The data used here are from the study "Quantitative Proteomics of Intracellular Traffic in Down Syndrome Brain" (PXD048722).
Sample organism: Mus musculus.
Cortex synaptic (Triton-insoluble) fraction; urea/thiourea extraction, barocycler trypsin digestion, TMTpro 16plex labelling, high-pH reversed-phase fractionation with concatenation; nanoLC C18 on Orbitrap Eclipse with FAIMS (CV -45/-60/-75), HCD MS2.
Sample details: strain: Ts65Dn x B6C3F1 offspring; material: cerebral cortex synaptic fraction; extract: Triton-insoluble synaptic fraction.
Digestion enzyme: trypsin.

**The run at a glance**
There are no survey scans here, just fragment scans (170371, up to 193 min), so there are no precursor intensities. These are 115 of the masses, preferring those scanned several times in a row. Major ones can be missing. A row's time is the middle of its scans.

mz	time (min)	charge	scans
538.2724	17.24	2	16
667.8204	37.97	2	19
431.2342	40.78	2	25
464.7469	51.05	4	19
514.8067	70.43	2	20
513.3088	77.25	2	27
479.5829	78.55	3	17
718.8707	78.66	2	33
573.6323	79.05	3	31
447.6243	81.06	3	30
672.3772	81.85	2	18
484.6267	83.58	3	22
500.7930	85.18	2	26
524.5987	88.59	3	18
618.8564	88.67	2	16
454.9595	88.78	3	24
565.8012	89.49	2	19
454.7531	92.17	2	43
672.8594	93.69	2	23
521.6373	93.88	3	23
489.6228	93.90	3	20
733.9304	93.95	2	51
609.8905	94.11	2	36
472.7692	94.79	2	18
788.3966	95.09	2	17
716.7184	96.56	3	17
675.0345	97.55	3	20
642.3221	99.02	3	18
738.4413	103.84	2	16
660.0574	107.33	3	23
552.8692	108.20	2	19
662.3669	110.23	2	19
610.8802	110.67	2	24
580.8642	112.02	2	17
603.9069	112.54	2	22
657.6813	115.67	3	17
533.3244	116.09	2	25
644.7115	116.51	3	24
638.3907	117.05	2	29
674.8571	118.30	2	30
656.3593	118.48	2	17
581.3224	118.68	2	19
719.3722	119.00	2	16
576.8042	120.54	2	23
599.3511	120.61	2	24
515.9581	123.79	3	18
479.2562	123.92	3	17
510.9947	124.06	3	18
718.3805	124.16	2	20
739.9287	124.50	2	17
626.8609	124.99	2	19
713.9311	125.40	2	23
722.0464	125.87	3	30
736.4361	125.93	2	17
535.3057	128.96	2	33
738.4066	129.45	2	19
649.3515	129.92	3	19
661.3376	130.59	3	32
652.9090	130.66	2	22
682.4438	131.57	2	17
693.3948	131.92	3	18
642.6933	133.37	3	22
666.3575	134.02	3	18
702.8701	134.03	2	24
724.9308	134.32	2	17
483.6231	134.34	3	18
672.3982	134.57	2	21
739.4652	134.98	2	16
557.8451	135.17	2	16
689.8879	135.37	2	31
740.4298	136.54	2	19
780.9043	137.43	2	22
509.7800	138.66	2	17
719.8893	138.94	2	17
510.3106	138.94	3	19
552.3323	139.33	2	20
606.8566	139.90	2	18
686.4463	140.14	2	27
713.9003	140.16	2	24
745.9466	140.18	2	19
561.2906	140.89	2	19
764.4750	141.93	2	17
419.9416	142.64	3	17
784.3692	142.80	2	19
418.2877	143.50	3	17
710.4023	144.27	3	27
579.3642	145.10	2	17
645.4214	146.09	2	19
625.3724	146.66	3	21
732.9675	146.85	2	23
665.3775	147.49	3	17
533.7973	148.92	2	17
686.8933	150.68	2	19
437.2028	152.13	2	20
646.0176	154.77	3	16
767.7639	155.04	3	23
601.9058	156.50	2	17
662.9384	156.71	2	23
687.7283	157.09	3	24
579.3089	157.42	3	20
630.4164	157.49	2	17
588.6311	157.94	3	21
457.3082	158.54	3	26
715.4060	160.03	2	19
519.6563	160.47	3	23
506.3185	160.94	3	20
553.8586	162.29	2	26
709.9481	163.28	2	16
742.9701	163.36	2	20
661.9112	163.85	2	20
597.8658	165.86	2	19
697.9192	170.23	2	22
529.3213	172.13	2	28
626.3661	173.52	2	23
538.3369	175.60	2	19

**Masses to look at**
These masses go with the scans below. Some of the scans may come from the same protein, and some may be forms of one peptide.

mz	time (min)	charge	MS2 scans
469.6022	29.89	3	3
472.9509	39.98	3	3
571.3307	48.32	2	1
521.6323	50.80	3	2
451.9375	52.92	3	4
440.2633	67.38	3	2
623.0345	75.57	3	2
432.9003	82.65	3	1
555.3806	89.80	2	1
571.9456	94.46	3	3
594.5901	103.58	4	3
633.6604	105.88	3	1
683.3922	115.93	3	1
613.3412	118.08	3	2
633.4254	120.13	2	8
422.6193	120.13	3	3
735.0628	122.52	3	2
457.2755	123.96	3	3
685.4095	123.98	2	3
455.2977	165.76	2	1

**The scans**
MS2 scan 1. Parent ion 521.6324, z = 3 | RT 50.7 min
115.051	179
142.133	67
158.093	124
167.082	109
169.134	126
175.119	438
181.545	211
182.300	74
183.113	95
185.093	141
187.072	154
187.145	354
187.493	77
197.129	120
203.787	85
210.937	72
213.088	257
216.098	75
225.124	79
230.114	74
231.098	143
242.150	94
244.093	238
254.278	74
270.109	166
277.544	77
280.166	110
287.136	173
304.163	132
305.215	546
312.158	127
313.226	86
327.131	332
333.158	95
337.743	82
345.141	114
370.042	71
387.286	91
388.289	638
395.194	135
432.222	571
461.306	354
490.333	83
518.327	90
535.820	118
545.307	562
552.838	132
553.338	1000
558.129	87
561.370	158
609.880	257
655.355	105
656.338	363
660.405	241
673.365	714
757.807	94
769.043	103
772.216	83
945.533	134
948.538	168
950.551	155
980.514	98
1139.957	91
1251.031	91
Proposed peptide: GGETIK[+304.2071]QLQER
Certainty: high
Source protein: Far upstream element-binding protein 2 (Khsrp, Q3U0V1) (or a close relative)
Labelled peaks: [(553.338, "y6++"), (673.365, "y5+"), (432.222, "y3+"), (545.307, "y4+"), (305.215, "cleaved tag"), (175.119, "y1+"), (656.338, "y5-NH3+"), (327.131, "b4-H2O+"), (213.088, "internal ET-H2O"), (609.880, "y7++"), (660.405, "y8++"), (244.093, "b3+"), (115.051, "b2+"), (287.136, "y2-NH3+"), (561.370, "internal K[+304.2071]Q"), (187.072, "internal GE"), (231.098, "internal ET"), (304.163, "y2+"), (158.093, "y1-NH3+"), (345.141, "b4+"), (655.355, "y5-H2O+"), (242.150, "internal QL"), (216.098, "a3+")]

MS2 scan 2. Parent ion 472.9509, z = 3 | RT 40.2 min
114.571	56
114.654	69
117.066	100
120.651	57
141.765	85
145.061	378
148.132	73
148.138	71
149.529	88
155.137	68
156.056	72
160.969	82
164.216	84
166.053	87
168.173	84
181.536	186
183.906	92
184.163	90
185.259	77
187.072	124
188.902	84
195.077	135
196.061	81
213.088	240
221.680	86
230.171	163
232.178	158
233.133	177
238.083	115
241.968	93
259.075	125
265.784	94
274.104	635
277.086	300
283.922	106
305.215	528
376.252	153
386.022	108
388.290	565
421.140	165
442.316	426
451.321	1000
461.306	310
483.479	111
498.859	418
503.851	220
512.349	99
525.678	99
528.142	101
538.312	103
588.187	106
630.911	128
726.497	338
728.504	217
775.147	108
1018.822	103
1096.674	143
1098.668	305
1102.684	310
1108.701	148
Proposed peptide: SGEM[+15.9949]IK[+304.2071]K[+304.2071]
Certainty: high
Source protein: Far upstream element-binding protein 2 (Khsrp, Q3U0V1)
Labelled peaks: [(451.321, "y1+"), (274.104, "b3+"), (305.215, "cleaved tag"), (442.316, "y2++"), (498.859, "y3++"), (145.061, "b2+"), (421.140, "b4+"), (117.066, "a2+")]

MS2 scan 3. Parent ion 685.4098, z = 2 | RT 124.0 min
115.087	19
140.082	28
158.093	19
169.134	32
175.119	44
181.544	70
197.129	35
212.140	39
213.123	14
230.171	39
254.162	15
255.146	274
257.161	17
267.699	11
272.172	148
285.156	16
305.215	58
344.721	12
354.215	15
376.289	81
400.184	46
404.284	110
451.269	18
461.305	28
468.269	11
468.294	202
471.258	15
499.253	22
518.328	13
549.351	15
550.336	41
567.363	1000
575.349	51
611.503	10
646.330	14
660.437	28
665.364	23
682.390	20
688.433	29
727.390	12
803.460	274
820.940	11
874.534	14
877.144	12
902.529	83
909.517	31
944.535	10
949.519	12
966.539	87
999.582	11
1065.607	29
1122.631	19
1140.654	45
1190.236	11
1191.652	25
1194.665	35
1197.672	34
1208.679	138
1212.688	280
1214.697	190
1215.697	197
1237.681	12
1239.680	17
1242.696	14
Proposed peptide: [+304.2071]-VGGGIDVPVPR
Certainty: high
Source protein: Far upstream element-binding protein 2 (Khsrp, Q3U0V1)
Labelled peaks: [(567.363, "y5+"), (255.146, "y2-NH3+"), (803.460, "b6+"), (468.294, "y4+"), (272.172, "y2+"), (404.284, "b1+"), (966.539, "y10+"), (902.529, "b7+"), (376.289, "a1+"), (305.215, "cleaved tag"), (575.349, "b4+"), (175.119, "y1+"), (550.336, "y5-NH3+"), (197.129, "internal VP"), (169.134, "internal VP-CO"), (909.517, "y9+"), (688.433, "b5+"), (660.437, "a5+"), (461.305, "b2+"), (665.364, "y6-NH3+"), (682.390, "y6+"), (158.093, "y1-NH3+"), (451.269, "y4-NH3+"), (285.156, "internal GGGI"), (254.162, "y2-H2O+"), (354.215, "y3-NH3+"), (874.534, "a7+"), (518.328, "b3+"), (949.519, "y10-NH3+"), (999.582, "b8+")]

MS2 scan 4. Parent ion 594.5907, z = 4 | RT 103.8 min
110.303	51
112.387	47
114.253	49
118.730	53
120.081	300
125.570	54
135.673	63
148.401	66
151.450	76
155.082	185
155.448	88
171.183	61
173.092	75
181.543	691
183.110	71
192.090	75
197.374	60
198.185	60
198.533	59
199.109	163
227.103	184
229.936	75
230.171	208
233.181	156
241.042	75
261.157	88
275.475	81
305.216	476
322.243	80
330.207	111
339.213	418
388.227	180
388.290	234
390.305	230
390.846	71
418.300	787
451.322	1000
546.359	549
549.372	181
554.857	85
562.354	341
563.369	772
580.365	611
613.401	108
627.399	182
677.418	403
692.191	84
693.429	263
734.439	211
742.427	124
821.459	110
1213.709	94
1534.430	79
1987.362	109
Proposed peptide: [+304.2071]-IQFK[+304.2071]QDDGTGPEK[+304.2071]
Certainty: high
Source protein: Far upstream element-binding protein 2 (Khsrp, Q3U0V1)
Labelled peaks: [(451.322, "y1+"), (418.300, "b1+"), (563.369, "b4++"), (580.365, "y2+"), (546.359, "b2+"), (305.216, "cleaved tag"), (339.213, "y3++"), (677.418, "y3+"), (562.354, "y2-H2O+"), (120.081, "immonium F"), (693.429, "b3+"), (390.305, "a1+"), (734.439, "y4+"), (155.082, "internal GP"), (227.103, "internal PE"), (627.399, "b5++"), (199.109, "internal PE-CO"), (742.427, "b7++"), (330.207, "y3-H2O++"), (821.459, "b9++"), (554.857, "b4-NH3++")]

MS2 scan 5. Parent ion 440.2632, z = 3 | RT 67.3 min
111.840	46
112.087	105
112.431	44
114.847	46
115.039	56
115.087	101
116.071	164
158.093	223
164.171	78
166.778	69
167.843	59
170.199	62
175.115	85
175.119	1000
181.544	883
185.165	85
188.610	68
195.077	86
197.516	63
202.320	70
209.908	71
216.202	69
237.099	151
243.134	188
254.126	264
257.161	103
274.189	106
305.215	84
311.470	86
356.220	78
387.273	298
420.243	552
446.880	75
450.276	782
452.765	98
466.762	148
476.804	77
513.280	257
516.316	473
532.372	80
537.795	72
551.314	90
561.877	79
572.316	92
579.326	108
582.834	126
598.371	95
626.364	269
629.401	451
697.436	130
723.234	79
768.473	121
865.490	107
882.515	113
Proposed peptide: [+304.2071]-DNRIELVR
Certainty: high
Source protein: Cell adhesion molecule 2 (Cadm2, Q8BLQ9)
Labelled peaks: [(175.119, "y1+"), (450.276, "y7++"), (420.243, "b1+"), (516.316, "y4+"), (629.401, "y5+"), (387.273, "y3+"), (513.280, "internal NRIE"), (158.093, "y1-NH3+"), (243.134, "internal IE"), (466.762, "b5++"), (768.473, "y6-NH3+"), (882.515, "y7-NH3+"), (274.189, "y2+"), (112.087, "immonium R-NH3"), (257.161, "y2-NH3+"), (305.215, "cleaved tag"), (356.220, "internal IEL")]

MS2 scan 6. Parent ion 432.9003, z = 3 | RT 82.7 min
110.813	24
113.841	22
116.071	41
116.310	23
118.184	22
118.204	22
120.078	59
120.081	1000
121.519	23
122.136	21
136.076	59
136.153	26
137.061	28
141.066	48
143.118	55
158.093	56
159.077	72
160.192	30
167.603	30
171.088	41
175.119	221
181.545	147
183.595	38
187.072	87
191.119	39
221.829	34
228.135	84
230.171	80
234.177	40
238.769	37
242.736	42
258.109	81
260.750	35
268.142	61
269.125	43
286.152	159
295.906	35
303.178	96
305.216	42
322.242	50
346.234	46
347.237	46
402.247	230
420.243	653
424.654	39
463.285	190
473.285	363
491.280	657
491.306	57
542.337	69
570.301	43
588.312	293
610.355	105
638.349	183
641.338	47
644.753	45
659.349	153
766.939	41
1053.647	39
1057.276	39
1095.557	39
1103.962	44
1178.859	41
Proposed peptide: [+304.2071]-DAFADAVQR
Certainty: high
Source protein: Far upstream element-binding protein 2 (Khsrp, Q3U0V1)
Labelled peaks: [(120.081, "immonium F"), (491.280, "b2+"), (420.243, "b1+"), (473.285, "y4+"), (588.312, "y5+"), (402.247, "y3+"), (175.119, "y1+"), (463.285, "a2+"), (638.349, "b3+"), (286.152, "y2-NH3+"), (659.349, "y6+"), (610.355, "a3+"), (303.178, "y2+"), (187.072, "internal AD"), (228.135, "internal VQ"), (258.109, "internal ADA"), (159.077, "internal AD-CO"), (158.093, "y1-NH3+"), (641.338, "y6-H2O+"), (570.301, "y5-H2O+"), (305.216, "cleaved tag")]

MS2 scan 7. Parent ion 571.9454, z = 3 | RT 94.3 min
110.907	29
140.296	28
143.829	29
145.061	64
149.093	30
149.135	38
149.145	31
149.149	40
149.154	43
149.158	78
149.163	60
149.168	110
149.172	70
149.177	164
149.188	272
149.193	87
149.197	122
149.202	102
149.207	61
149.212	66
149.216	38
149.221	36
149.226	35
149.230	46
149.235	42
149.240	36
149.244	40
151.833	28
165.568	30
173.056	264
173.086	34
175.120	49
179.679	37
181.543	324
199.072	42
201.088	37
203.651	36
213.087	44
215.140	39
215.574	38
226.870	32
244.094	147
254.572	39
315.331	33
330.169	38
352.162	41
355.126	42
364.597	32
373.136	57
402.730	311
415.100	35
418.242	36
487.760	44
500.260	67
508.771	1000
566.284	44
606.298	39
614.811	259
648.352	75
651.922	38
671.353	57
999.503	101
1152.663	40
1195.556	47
Proposed peptide: DGAELPDPDRMVVSGR
Certainty: high
Source protein: Cell adhesion molecule 2 (Cadm2, Q8BLQ9)
Labelled peaks: [(508.771, "y9++"), (402.730, "y7++"), (173.056, "b2+"), (614.811, "y11++"), (244.094, "b3+"), (999.503, "y9-NH3+"), (648.352, "y6+"), (500.260, "y9-NH3++"), (145.061, "a2+"), (373.136, "b4+"), (671.353, "y12++"), (175.120, "y1+"), (566.284, "y10++"), (213.087, "internal PD"), (355.126, "b4-H2O+"), (606.298, "y11-NH3++"), (201.088, "internal AE"), (418.242, "y4+")]

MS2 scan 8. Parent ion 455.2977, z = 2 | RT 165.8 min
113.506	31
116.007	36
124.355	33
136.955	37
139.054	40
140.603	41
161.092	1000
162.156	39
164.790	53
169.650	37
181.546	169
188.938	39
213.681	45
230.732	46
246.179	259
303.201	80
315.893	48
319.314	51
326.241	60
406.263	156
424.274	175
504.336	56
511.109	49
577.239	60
Proposed peptide: none found

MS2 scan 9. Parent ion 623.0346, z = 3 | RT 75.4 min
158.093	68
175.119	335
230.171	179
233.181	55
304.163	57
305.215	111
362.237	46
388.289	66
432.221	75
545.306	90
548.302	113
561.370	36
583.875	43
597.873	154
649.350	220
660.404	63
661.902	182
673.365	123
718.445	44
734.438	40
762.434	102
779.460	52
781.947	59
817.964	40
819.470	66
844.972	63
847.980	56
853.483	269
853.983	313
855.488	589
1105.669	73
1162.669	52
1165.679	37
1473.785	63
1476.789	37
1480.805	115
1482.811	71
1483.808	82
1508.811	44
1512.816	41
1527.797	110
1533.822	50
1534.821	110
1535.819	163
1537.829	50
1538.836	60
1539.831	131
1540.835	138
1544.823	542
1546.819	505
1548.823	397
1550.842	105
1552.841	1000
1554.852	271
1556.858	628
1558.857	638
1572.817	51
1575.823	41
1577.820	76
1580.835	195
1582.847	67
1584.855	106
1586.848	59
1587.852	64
Compared with scan 1, this peptide measures about 304.21 Da heavier. Shared peaks include that scan's y1+, y2+, y3+, y4+, y5+ and y8++. Shifted by that mass: scan 1's b3+ to 548.302, b4+ to 649.350.
Proposed peptide: [+304.2071]-GGETIK[+304.2071]QLQER
Certainty: high
Source protein: Far upstream element-binding protein 2 (Khsrp, Q3U0V1) (or a close relative)
Labelled peaks: [(175.119, "y1+"), (649.350, "b4+"), (661.902, "b7++"), (597.873, "b6++"), (673.365, "y5+"), (548.302, "b3+"), (305.215, "cleaved tag"), (762.434, "b5+"), (545.306, "y4+"), (432.221, "y3+"), (1105.669, "y6+"), (158.093, "y1-NH3+"), (660.404, "y8++"), (304.163, "y2+"), (362.237, "b1+"), (718.445, "b8++"), (734.438, "a5+")]

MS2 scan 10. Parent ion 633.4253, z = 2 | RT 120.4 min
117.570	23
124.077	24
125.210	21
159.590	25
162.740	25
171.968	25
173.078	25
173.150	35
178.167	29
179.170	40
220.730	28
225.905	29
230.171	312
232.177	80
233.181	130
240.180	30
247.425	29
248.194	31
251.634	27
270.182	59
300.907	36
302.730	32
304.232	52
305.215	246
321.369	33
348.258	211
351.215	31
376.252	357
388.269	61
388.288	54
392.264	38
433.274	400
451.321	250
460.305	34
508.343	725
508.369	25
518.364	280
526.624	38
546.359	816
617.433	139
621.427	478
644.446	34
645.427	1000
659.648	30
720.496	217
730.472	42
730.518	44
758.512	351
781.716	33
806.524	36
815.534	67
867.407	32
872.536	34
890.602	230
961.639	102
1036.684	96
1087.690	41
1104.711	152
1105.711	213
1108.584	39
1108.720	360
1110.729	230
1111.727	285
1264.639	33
Proposed peptide: [+304.2071]-AGLVIGK[+304.2071]
Certainty: high
Source protein: Far upstream element-binding protein 2 (Khsrp, Q3U0V1) (or a close relative)
Labelled peaks: [(645.427, "b4+"), (546.359, "b3+"), (508.343, "y2+"), (621.427, "y3+"), (433.274, "b2+"), (376.252, "b1+"), (758.512, "b5+"), (518.364, "a3+"), (451.321, "y1+"), (305.215, "cleaved tag"), (890.602, "y6+"), (720.496, "y4+"), (348.258, "a1+"), (617.433, "a4+"), (815.534, "b6+"), (270.182, "internal GLV"), (730.518, "a5+")]

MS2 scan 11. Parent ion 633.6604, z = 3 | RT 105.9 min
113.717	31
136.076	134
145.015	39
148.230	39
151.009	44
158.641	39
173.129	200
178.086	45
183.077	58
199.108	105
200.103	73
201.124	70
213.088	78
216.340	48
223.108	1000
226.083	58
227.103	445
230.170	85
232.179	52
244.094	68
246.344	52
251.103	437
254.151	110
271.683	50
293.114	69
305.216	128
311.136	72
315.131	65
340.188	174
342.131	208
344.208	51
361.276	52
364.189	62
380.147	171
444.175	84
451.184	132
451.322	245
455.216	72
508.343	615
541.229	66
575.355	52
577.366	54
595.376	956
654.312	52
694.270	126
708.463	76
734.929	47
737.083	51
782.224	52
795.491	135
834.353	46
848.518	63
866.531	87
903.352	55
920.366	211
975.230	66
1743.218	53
Proposed peptide: SYEAQDPEIASLSGK[+304.2071]
Certainty: high
Source protein: Protein C10 (Grcc10, O35127)
Labelled peaks: [(223.108, "a2+"), (595.376, "y3+"), (508.343, "y2+"), (227.103, "internal PE"), (251.103, "b2+"), (451.322, "y1+"), (920.366, "b8+"), (342.131, "internal DPE"), (173.129, "internal SL-CO"), (340.188, "internal PEI"), (380.147, "b3+"), (795.491, "y5+"), (136.076, "immonium Y"), (451.184, "b4+"), (305.216, "cleaved tag"), (694.270, "b6+"), (199.108, "internal PE-CO"), (866.531, "y6+"), (444.175, "internal EAQD"), (213.088, "internal DP"), (708.463, "y4+"), (200.103, "internal AQ"), (455.216, "internal DPEI"), (201.124, "internal SL"), (293.114, "internal YE"), (244.094, "internal QD"), (315.131, "internal AQD"), (848.518, "y6-H2O+"), (577.366, "y3-H2O+")]

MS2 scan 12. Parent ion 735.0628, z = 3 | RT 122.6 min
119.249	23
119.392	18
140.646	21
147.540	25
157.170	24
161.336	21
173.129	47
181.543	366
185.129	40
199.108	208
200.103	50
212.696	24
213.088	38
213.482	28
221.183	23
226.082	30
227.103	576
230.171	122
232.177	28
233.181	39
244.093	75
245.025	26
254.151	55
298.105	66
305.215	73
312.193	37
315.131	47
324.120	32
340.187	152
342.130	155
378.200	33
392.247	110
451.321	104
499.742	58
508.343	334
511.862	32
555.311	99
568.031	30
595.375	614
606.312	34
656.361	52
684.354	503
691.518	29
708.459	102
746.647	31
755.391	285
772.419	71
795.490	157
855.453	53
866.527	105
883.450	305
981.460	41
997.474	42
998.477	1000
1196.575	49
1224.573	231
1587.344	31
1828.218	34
Against scan 11, this peptide measures about 304.21 Da heavier. Shared peaks include scan 11's y1+, y2+, y3+, y4+, y5+ and y6+. Shifted by that mass: that scan's b2+ to 555.311, b3+ to 684.354, b4+ to 755.391, b6+ to 998.477, b8+ to 1224.573.
Proposed peptide: [+304.2071]-SYEAQDPEIASLSGK[+304.2071]
Certainty: high
Source protein: Protein C10 (Grcc10, O35127)
Labelled peaks: [(998.477, "b6+"), (595.375, "y3+"), (227.103, "internal PE"), (684.354, "b3+"), (508.343, "y2+"), (883.450, "b5+"), (755.391, "b4+"), (1224.573, "b8+"), (199.108, "internal PE-CO"), (795.490, "y5+"), (342.130, "internal DPE"), (340.187, "internal PEI"), (392.247, "b1+"), (866.527, "y6+"), (451.321, "y1+"), (708.459, "y4+"), (555.311, "b2+"), (244.093, "internal QD"), (305.215, "cleaved tag"), (855.453, "a5+"), (656.361, "a3+"), (200.103, "internal AQ"), (1196.575, "a8+"), (315.131, "internal AQD"), (981.460, "b6-NH3+"), (185.129, "internal IA"), (213.088, "internal DP"), (324.120, "internal DPE-H2O")]

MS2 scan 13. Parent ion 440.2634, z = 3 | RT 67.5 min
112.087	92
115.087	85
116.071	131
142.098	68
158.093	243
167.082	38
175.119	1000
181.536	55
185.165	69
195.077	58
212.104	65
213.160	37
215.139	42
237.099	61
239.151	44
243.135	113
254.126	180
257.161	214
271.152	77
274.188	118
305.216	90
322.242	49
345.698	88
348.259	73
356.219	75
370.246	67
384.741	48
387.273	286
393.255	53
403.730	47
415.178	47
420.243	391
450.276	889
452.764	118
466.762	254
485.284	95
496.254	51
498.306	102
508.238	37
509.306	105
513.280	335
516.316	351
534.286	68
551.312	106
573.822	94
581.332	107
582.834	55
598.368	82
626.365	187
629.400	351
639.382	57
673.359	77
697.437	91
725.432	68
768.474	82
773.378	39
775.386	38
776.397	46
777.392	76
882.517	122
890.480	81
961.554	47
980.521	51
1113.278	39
Same precursor as scan 5 and at about the same time. Recurring here: scan 5's b1+, b5++, y1+, y2+, y3+, y4+, y5+ and y7++.
Proposed peptide: [+304.2071]-DNRIELVR
Certainty: high
Source protein: Cell adhesion molecule 2 (Cadm2, Q8BLQ9)
Labelled peaks: [(175.119, "y1+"), (450.276, "y7++"), (420.243, "b1+"), (516.316, "y4+"), (629.400, "y5+"), (513.280, "internal NRIE"), (387.273, "y3+"), (466.762, "b5++"), (158.093, "y1-NH3+"), (257.161, "y2-NH3+"), (882.517, "y7-NH3+"), (274.188, "y2+"), (243.135, "internal IE"), (498.306, "y4-H2O+"), (112.087, "immonium R-NH3"), (305.216, "cleaved tag"), (345.698, "b3++"), (768.474, "y6-NH3+"), (673.359, "b3-NH3+"), (271.152, "internal NR"), (356.219, "internal IEL"), (185.165, "internal LV-CO"), (534.286, "b2+"), (370.246, "y3-NH3+"), (393.255, "y6++"), (384.741, "y6-NH3++"), (215.139, "internal IE-CO"), (213.160, "internal LV")]

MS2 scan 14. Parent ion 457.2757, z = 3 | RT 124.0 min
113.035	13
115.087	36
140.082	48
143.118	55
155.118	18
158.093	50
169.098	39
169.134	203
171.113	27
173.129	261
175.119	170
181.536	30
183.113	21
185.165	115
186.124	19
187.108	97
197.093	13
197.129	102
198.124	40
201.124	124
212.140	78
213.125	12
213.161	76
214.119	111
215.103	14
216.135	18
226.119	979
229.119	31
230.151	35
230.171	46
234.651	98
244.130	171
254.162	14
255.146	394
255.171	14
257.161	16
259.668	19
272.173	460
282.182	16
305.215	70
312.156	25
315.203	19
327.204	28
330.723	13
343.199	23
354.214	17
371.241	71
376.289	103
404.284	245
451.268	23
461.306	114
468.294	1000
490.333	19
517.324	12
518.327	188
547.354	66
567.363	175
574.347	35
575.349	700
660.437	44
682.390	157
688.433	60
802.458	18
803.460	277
Same neutral mass as scan 3, at another charge and at about the same time. The peaks in common include that scan's b4+, b5+, b6+, y1+, y2+, y4+, y5+ and y6+.
Proposed peptide: [+304.2071]-VGGGIDVPVPR
Certainty: high
Source protein: Far upstream element-binding protein 2 (Khsrp, Q3U0V1)
Labelled peaks: [(468.294, "y4+"), (575.349, "b4+"), (272.173, "y2+"), (255.146, "y2-NH3+"), (803.460, "b6+"), (404.284, "b1+"), (169.134, "internal VP-CO"), (518.327, "b3+"), (567.363, "y5+"), (175.119, "y1+"), (682.390, "y6+"), (201.124, "internal ID-CO"), (461.306, "b2+"), (376.289, "a1+"), (197.129, "internal VP"), (234.651, "y4++"), (187.108, "internal DV-CO"), (371.241, "y3+"), (305.215, "cleaved tag"), (547.354, "a4+"), (688.433, "b5+"), (143.118, "internal GI-CO"), (158.093, "y1-NH3+"), (660.437, "a5+"), (229.119, "internal ID"), (171.113, "internal GI"), (312.156, "internal DVP"), (490.333, "a3+"), (186.124, "y3++"), (354.214, "y3-NH3+"), (254.162, "y2-H2O+"), (215.103, "internal DV")]

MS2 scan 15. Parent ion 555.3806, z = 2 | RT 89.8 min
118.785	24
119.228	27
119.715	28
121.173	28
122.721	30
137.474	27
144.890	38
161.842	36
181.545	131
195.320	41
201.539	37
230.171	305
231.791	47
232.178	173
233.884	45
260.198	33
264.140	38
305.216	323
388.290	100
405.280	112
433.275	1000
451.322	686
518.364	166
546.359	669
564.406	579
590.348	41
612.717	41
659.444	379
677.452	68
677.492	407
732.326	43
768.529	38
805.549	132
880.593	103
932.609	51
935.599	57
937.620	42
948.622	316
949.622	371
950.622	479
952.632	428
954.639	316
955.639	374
Proposed peptide: unknown

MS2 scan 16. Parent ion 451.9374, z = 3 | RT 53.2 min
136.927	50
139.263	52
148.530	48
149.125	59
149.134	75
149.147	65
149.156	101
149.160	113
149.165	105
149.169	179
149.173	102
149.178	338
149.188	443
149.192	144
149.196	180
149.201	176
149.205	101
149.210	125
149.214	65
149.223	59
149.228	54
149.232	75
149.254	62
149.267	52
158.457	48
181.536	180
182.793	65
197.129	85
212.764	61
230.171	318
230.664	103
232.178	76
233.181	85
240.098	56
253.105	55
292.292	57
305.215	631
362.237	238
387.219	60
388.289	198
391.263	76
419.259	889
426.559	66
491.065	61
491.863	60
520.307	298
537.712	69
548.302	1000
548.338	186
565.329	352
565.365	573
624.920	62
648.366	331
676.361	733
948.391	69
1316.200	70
Proposed peptide: [+304.2071]-GGEQINK[+304.2071]
Certainty: fairly high
Source protein: Far upstream element-binding protein 2 (Khsrp, Q3U0V1)
Labelled peaks: [(548.302, "b3+"), (419.259, "b2+"), (676.361, "b4+"), (305.215, "cleaved tag"), (565.365, "y2+"), (648.366, "a4+"), (520.307, "a3+"), (362.237, "b1+"), (548.338, "y2-NH3+"), (391.263, "a2+")]

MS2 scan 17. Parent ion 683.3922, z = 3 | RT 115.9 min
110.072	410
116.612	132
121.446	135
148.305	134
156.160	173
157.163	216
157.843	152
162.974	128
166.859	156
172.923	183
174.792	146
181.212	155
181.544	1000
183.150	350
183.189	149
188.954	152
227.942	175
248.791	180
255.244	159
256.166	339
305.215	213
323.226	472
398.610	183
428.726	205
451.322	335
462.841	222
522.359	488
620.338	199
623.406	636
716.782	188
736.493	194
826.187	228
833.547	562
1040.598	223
Proposed peptide: not identified

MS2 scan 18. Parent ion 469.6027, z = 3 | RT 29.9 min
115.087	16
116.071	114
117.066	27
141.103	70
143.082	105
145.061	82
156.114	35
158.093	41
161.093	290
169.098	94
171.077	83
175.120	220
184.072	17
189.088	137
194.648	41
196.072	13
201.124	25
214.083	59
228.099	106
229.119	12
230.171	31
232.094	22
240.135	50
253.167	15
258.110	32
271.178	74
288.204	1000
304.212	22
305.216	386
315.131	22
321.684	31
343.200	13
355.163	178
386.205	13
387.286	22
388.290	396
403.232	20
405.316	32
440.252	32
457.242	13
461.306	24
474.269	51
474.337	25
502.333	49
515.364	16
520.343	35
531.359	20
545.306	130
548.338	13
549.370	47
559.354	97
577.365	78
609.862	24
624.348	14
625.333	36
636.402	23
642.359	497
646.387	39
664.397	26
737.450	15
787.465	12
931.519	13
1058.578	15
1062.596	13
Proposed peptide: TSGSK[+304.2071]PAADIR
Certainty: high
Source protein: Cell adhesion molecule 2 (Cadm2, Q8BLQ9)
Labelled peaks: [(288.204, "y2+"), (642.359, "y6+"), (305.216, "cleaved tag"), (161.093, "a2+"), (175.120, "y1+"), (355.163, "internal PAAD"), (189.088, "b2+"), (545.306, "y5+"), (228.099, "b3-H2O+"), (143.082, "internal AA"), (559.354, "internal GSK[+304.2071]-H2O"), (169.098, "internal PA"), (171.077, "b2-H2O+"), (145.061, "internal SG"), (577.365, "internal GSK[+304.2071]"), (271.178, "y2-NH3+"), (141.103, "internal PA-CO"), (214.083, "internal SGS-H2O"), (474.269, "y4+"), (240.135, "internal PAA"), (502.333, "internal SK[+304.2071]-H2O"), (158.093, "y1-NH3+"), (625.333, "y6-NH3+"), (520.343, "internal SK[+304.2071]"), (258.110, "internal AAD"), (321.684, "y6++"), (117.066, "internal SG-CO"), (664.397, "internal SGSK[+304.2071]"), (201.124, "internal DI-CO"), (609.862, "y9++"), (232.094, "internal SGS"), (315.131, "b4-H2O+"), (403.232, "y3+"), (115.087, "internal AA-CO"), (624.348, "y6-H2O+"), (386.205, "y3-NH3+"), (457.242, "y4-NH3+"), (229.119, "internal DI")]

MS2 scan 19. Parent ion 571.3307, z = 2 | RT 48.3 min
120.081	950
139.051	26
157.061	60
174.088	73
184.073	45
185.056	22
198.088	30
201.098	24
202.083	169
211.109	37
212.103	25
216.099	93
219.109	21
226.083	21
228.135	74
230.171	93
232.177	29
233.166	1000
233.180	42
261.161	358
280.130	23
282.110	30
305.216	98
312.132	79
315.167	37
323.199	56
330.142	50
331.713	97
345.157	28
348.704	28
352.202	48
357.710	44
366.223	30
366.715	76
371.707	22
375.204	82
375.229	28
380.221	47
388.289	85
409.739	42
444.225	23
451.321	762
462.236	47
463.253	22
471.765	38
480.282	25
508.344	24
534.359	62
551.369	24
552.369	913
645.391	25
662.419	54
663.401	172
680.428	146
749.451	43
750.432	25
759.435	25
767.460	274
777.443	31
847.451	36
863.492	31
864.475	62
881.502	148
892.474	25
Proposed peptide: FLNSQTK[+304.2071]
Certainty: high
Source protein: Leucine-rich repeat-containing protein 47 (Lrrc47, Q505F5)
Labelled peaks: [(233.166, "a2+"), (120.081, "immonium F"), (552.369, "y2+"), (451.321, "y1+"), (261.161, "b2+"), (767.460, "y4+"), (663.401, "y3-NH3+"), (202.083, "internal NS"), (881.502, "y5+"), (680.428, "y3+"), (305.216, "cleaved tag"), (216.099, "internal SQ"), (375.204, "b3+"), (312.132, "internal NSQ-H2O"), (228.135, "internal LN"), (174.088, "internal NS-CO"), (534.359, "y2-H2O+"), (864.475, "y5-NH3+"), (662.419, "y3-H2O+"), (330.142, "internal NSQ"), (462.236, "b4+"), (184.073, "internal NS-H2O"), (749.451, "y4-H2O+"), (315.167, "internal LNS"), (863.492, "y5-H2O+"), (198.088, "internal SQ-H2O"), (375.229, "y4-H2O++"), (750.432, "y4-NH3+"), (444.225, "b4-H2O+")]

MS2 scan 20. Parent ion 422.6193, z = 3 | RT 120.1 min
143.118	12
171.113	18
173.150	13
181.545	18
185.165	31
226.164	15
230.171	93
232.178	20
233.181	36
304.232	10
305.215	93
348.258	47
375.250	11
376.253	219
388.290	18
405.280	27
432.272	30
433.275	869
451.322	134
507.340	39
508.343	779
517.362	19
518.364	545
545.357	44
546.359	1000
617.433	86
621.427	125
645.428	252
The same neutral mass as scan 10, in a different charge state and at about the same time. Shared peaks include scan 10's b1+, b2+, b3+, b4+, y1+, y2+ and y3+.
Proposed peptide: [+304.2071]-AGLVIGK[+304.2071]
Certainty: high
Source protein: Far upstream element-binding protein 2 (Khsrp, Q3U0V1) (or a close relative)
Labelled peaks: [(546.359, "b3+"), (433.275, "b2+"), (508.343, "y2+"), (518.364, "a3+"), (645.428, "b4+"), (376.253, "b1+"), (451.322, "y1+"), (621.427, "y3+"), (305.215, "cleaved tag"), (617.433, "a4+"), (348.258, "a1+"), (405.280, "a2+"), (171.113, "internal GL"), (226.164, "y1++"), (143.118, "internal GL-CO")]

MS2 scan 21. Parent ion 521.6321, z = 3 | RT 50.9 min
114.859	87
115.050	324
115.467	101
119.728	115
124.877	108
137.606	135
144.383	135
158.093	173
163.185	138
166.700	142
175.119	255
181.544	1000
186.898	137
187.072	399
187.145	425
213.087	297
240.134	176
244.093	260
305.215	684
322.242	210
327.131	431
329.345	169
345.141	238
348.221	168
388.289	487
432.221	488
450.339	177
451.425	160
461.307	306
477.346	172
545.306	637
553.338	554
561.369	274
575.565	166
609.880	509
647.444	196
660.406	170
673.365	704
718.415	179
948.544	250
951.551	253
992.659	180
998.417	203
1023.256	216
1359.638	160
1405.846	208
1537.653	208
Same precursor as scan 1 and at about the same time. Recurring here: scan 1's b4+, y1+, y3+, y4+, y5+, y6++, y7++ and y8++.
Proposed peptide: GGETIK[+304.2071]QLQER
Certainty: high
Source protein: Far upstream element-binding protein 2 (Khsrp, Q3U0V1) (or a close relative)
Labelled peaks: [(673.365, "y5+"), (305.215, "cleaved tag"), (545.306, "y4+"), (553.338, "y6++"), (609.880, "y7++"), (432.221, "y3+"), (327.131, "b4-H2O+"), (115.050, "b2+"), (244.093, "b3+"), (175.119, "y1+"), (345.141, "b4+"), (647.444, "internal TIK[+304.2071]"), (158.093, "y1-NH3+"), (660.406, "y8++")]

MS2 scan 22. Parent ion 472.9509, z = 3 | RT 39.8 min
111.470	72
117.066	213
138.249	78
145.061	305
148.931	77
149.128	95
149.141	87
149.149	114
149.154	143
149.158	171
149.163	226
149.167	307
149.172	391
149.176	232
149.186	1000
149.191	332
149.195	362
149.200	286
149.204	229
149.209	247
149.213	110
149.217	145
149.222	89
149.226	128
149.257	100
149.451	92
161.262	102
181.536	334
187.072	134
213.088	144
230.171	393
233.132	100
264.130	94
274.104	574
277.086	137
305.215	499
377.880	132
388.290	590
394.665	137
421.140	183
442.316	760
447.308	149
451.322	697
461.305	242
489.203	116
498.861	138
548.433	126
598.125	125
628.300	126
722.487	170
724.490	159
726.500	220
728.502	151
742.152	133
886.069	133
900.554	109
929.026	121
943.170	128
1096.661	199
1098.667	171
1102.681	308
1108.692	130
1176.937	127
The same precursor as scan 2 and at about the same time. The peaks in common include that scan's b2+, b3+, b4+, y1+, y2++ and y3++.
Proposed peptide: SGEM[+15.9949]IK[+304.2071]K[+304.2071]
Certainty: high
Source protein: Far upstream element-binding protein 2 (Khsrp, Q3U0V1)
Labelled peaks: [(442.316, "y2++"), (451.322, "y1+"), (274.104, "b3+"), (305.215, "cleaved tag"), (145.061, "b2+"), (117.066, "a2+"), (421.140, "b4+"), (498.861, "y3++")]

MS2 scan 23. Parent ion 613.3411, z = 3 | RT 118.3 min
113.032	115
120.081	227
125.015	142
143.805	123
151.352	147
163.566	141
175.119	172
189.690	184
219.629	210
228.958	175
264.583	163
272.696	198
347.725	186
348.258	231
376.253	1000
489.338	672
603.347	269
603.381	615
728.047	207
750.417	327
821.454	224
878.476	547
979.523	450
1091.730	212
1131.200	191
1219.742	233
Proposed peptide: [+304.2071]-AINQQTGAFVEISR
Certainty: high
Source protein: Far upstream element-binding protein 2 (Khsrp, Q3U0V1)
Labelled peaks: [(376.253, "b1+"), (489.338, "b2+"), (603.381, "b3+"), (878.476, "y8+"), (979.523, "y9+"), (750.417, "y6+"), (603.347, "y5+"), (348.258, "a1+"), (120.081, "immonium F"), (821.454, "y7+"), (175.119, "y1+")]

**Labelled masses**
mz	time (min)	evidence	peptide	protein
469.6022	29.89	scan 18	TSGSK[+304.2071]PAADIR	Cadm2
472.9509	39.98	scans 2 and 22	SGEM[+15.9949]IK[+304.2071]K[+304.2071]	Khsrp
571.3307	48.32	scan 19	FLNSQTK[+304.2071]	Lrrc47
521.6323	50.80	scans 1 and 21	GGETIK[+304.2071]QLQER	Khsrp (or a close relative)
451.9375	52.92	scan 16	[+304.2071]-GGEQINK[+304.2071]	Khsrp
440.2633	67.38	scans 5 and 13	[+304.2071]-DNRIELVR	Cadm2
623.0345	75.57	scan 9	[+304.2071]-GGETIK[+304.2071]QLQER	Khsrp (or a close relative)
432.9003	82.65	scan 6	[+304.2071]-DAFADAVQR	Khsrp
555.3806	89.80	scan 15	unknown	-
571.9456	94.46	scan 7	DGAELPDPDRMVVSGR	Cadm2
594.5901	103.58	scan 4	[+304.2071]-IQFK[+304.2071]QDDGTGPEK[+304.2071]	Khsrp
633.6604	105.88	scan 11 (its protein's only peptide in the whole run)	SYEAQDPEIASLSGK[+304.2071]	Grcc10 (rests on one peptide)
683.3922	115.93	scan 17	unknown	-
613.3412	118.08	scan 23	[+304.2071]-AINQQTGAFVEISR	Khsrp
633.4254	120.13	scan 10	[+304.2071]-AGLVIGK[+304.2071]	Khsrp (or a close relative)
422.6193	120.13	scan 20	[+304.2071]-AGLVIGK[+304.2071]	Khsrp (or a close relative)
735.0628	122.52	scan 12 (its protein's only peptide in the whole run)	[+304.2071]-SYEAQDPEIASLSGK[+304.2071]	Grcc10 (rests on one peptide)
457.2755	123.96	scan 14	[+304.2071]-VGGGIDVPVPR	Khsrp
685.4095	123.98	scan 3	[+304.2071]-VGGGIDVPVPR	Khsrp
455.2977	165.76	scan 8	unknown	-

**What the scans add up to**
- Scans 1, 2, 3, 4, 6, 9, 10, 14, 16, 20, 21, 22 and 23: 8 peptides of Far upstream element-binding protein 2 (Khsrp, Q3U0V1). These scans cover residues 73-81, 164-170, 246-263, 322-332, 342-348, 357-369 and 450-463 of its 748 residues. 2 of the peptides could also come from a close relative.
- Scans 5, 7, 13 and 18: 3 peptides of Cell adhesion molecule 2 (Cadm2, Q8BLQ9). These scans cover residues 74-81, 148-158 and 264-279 of its 435 residues.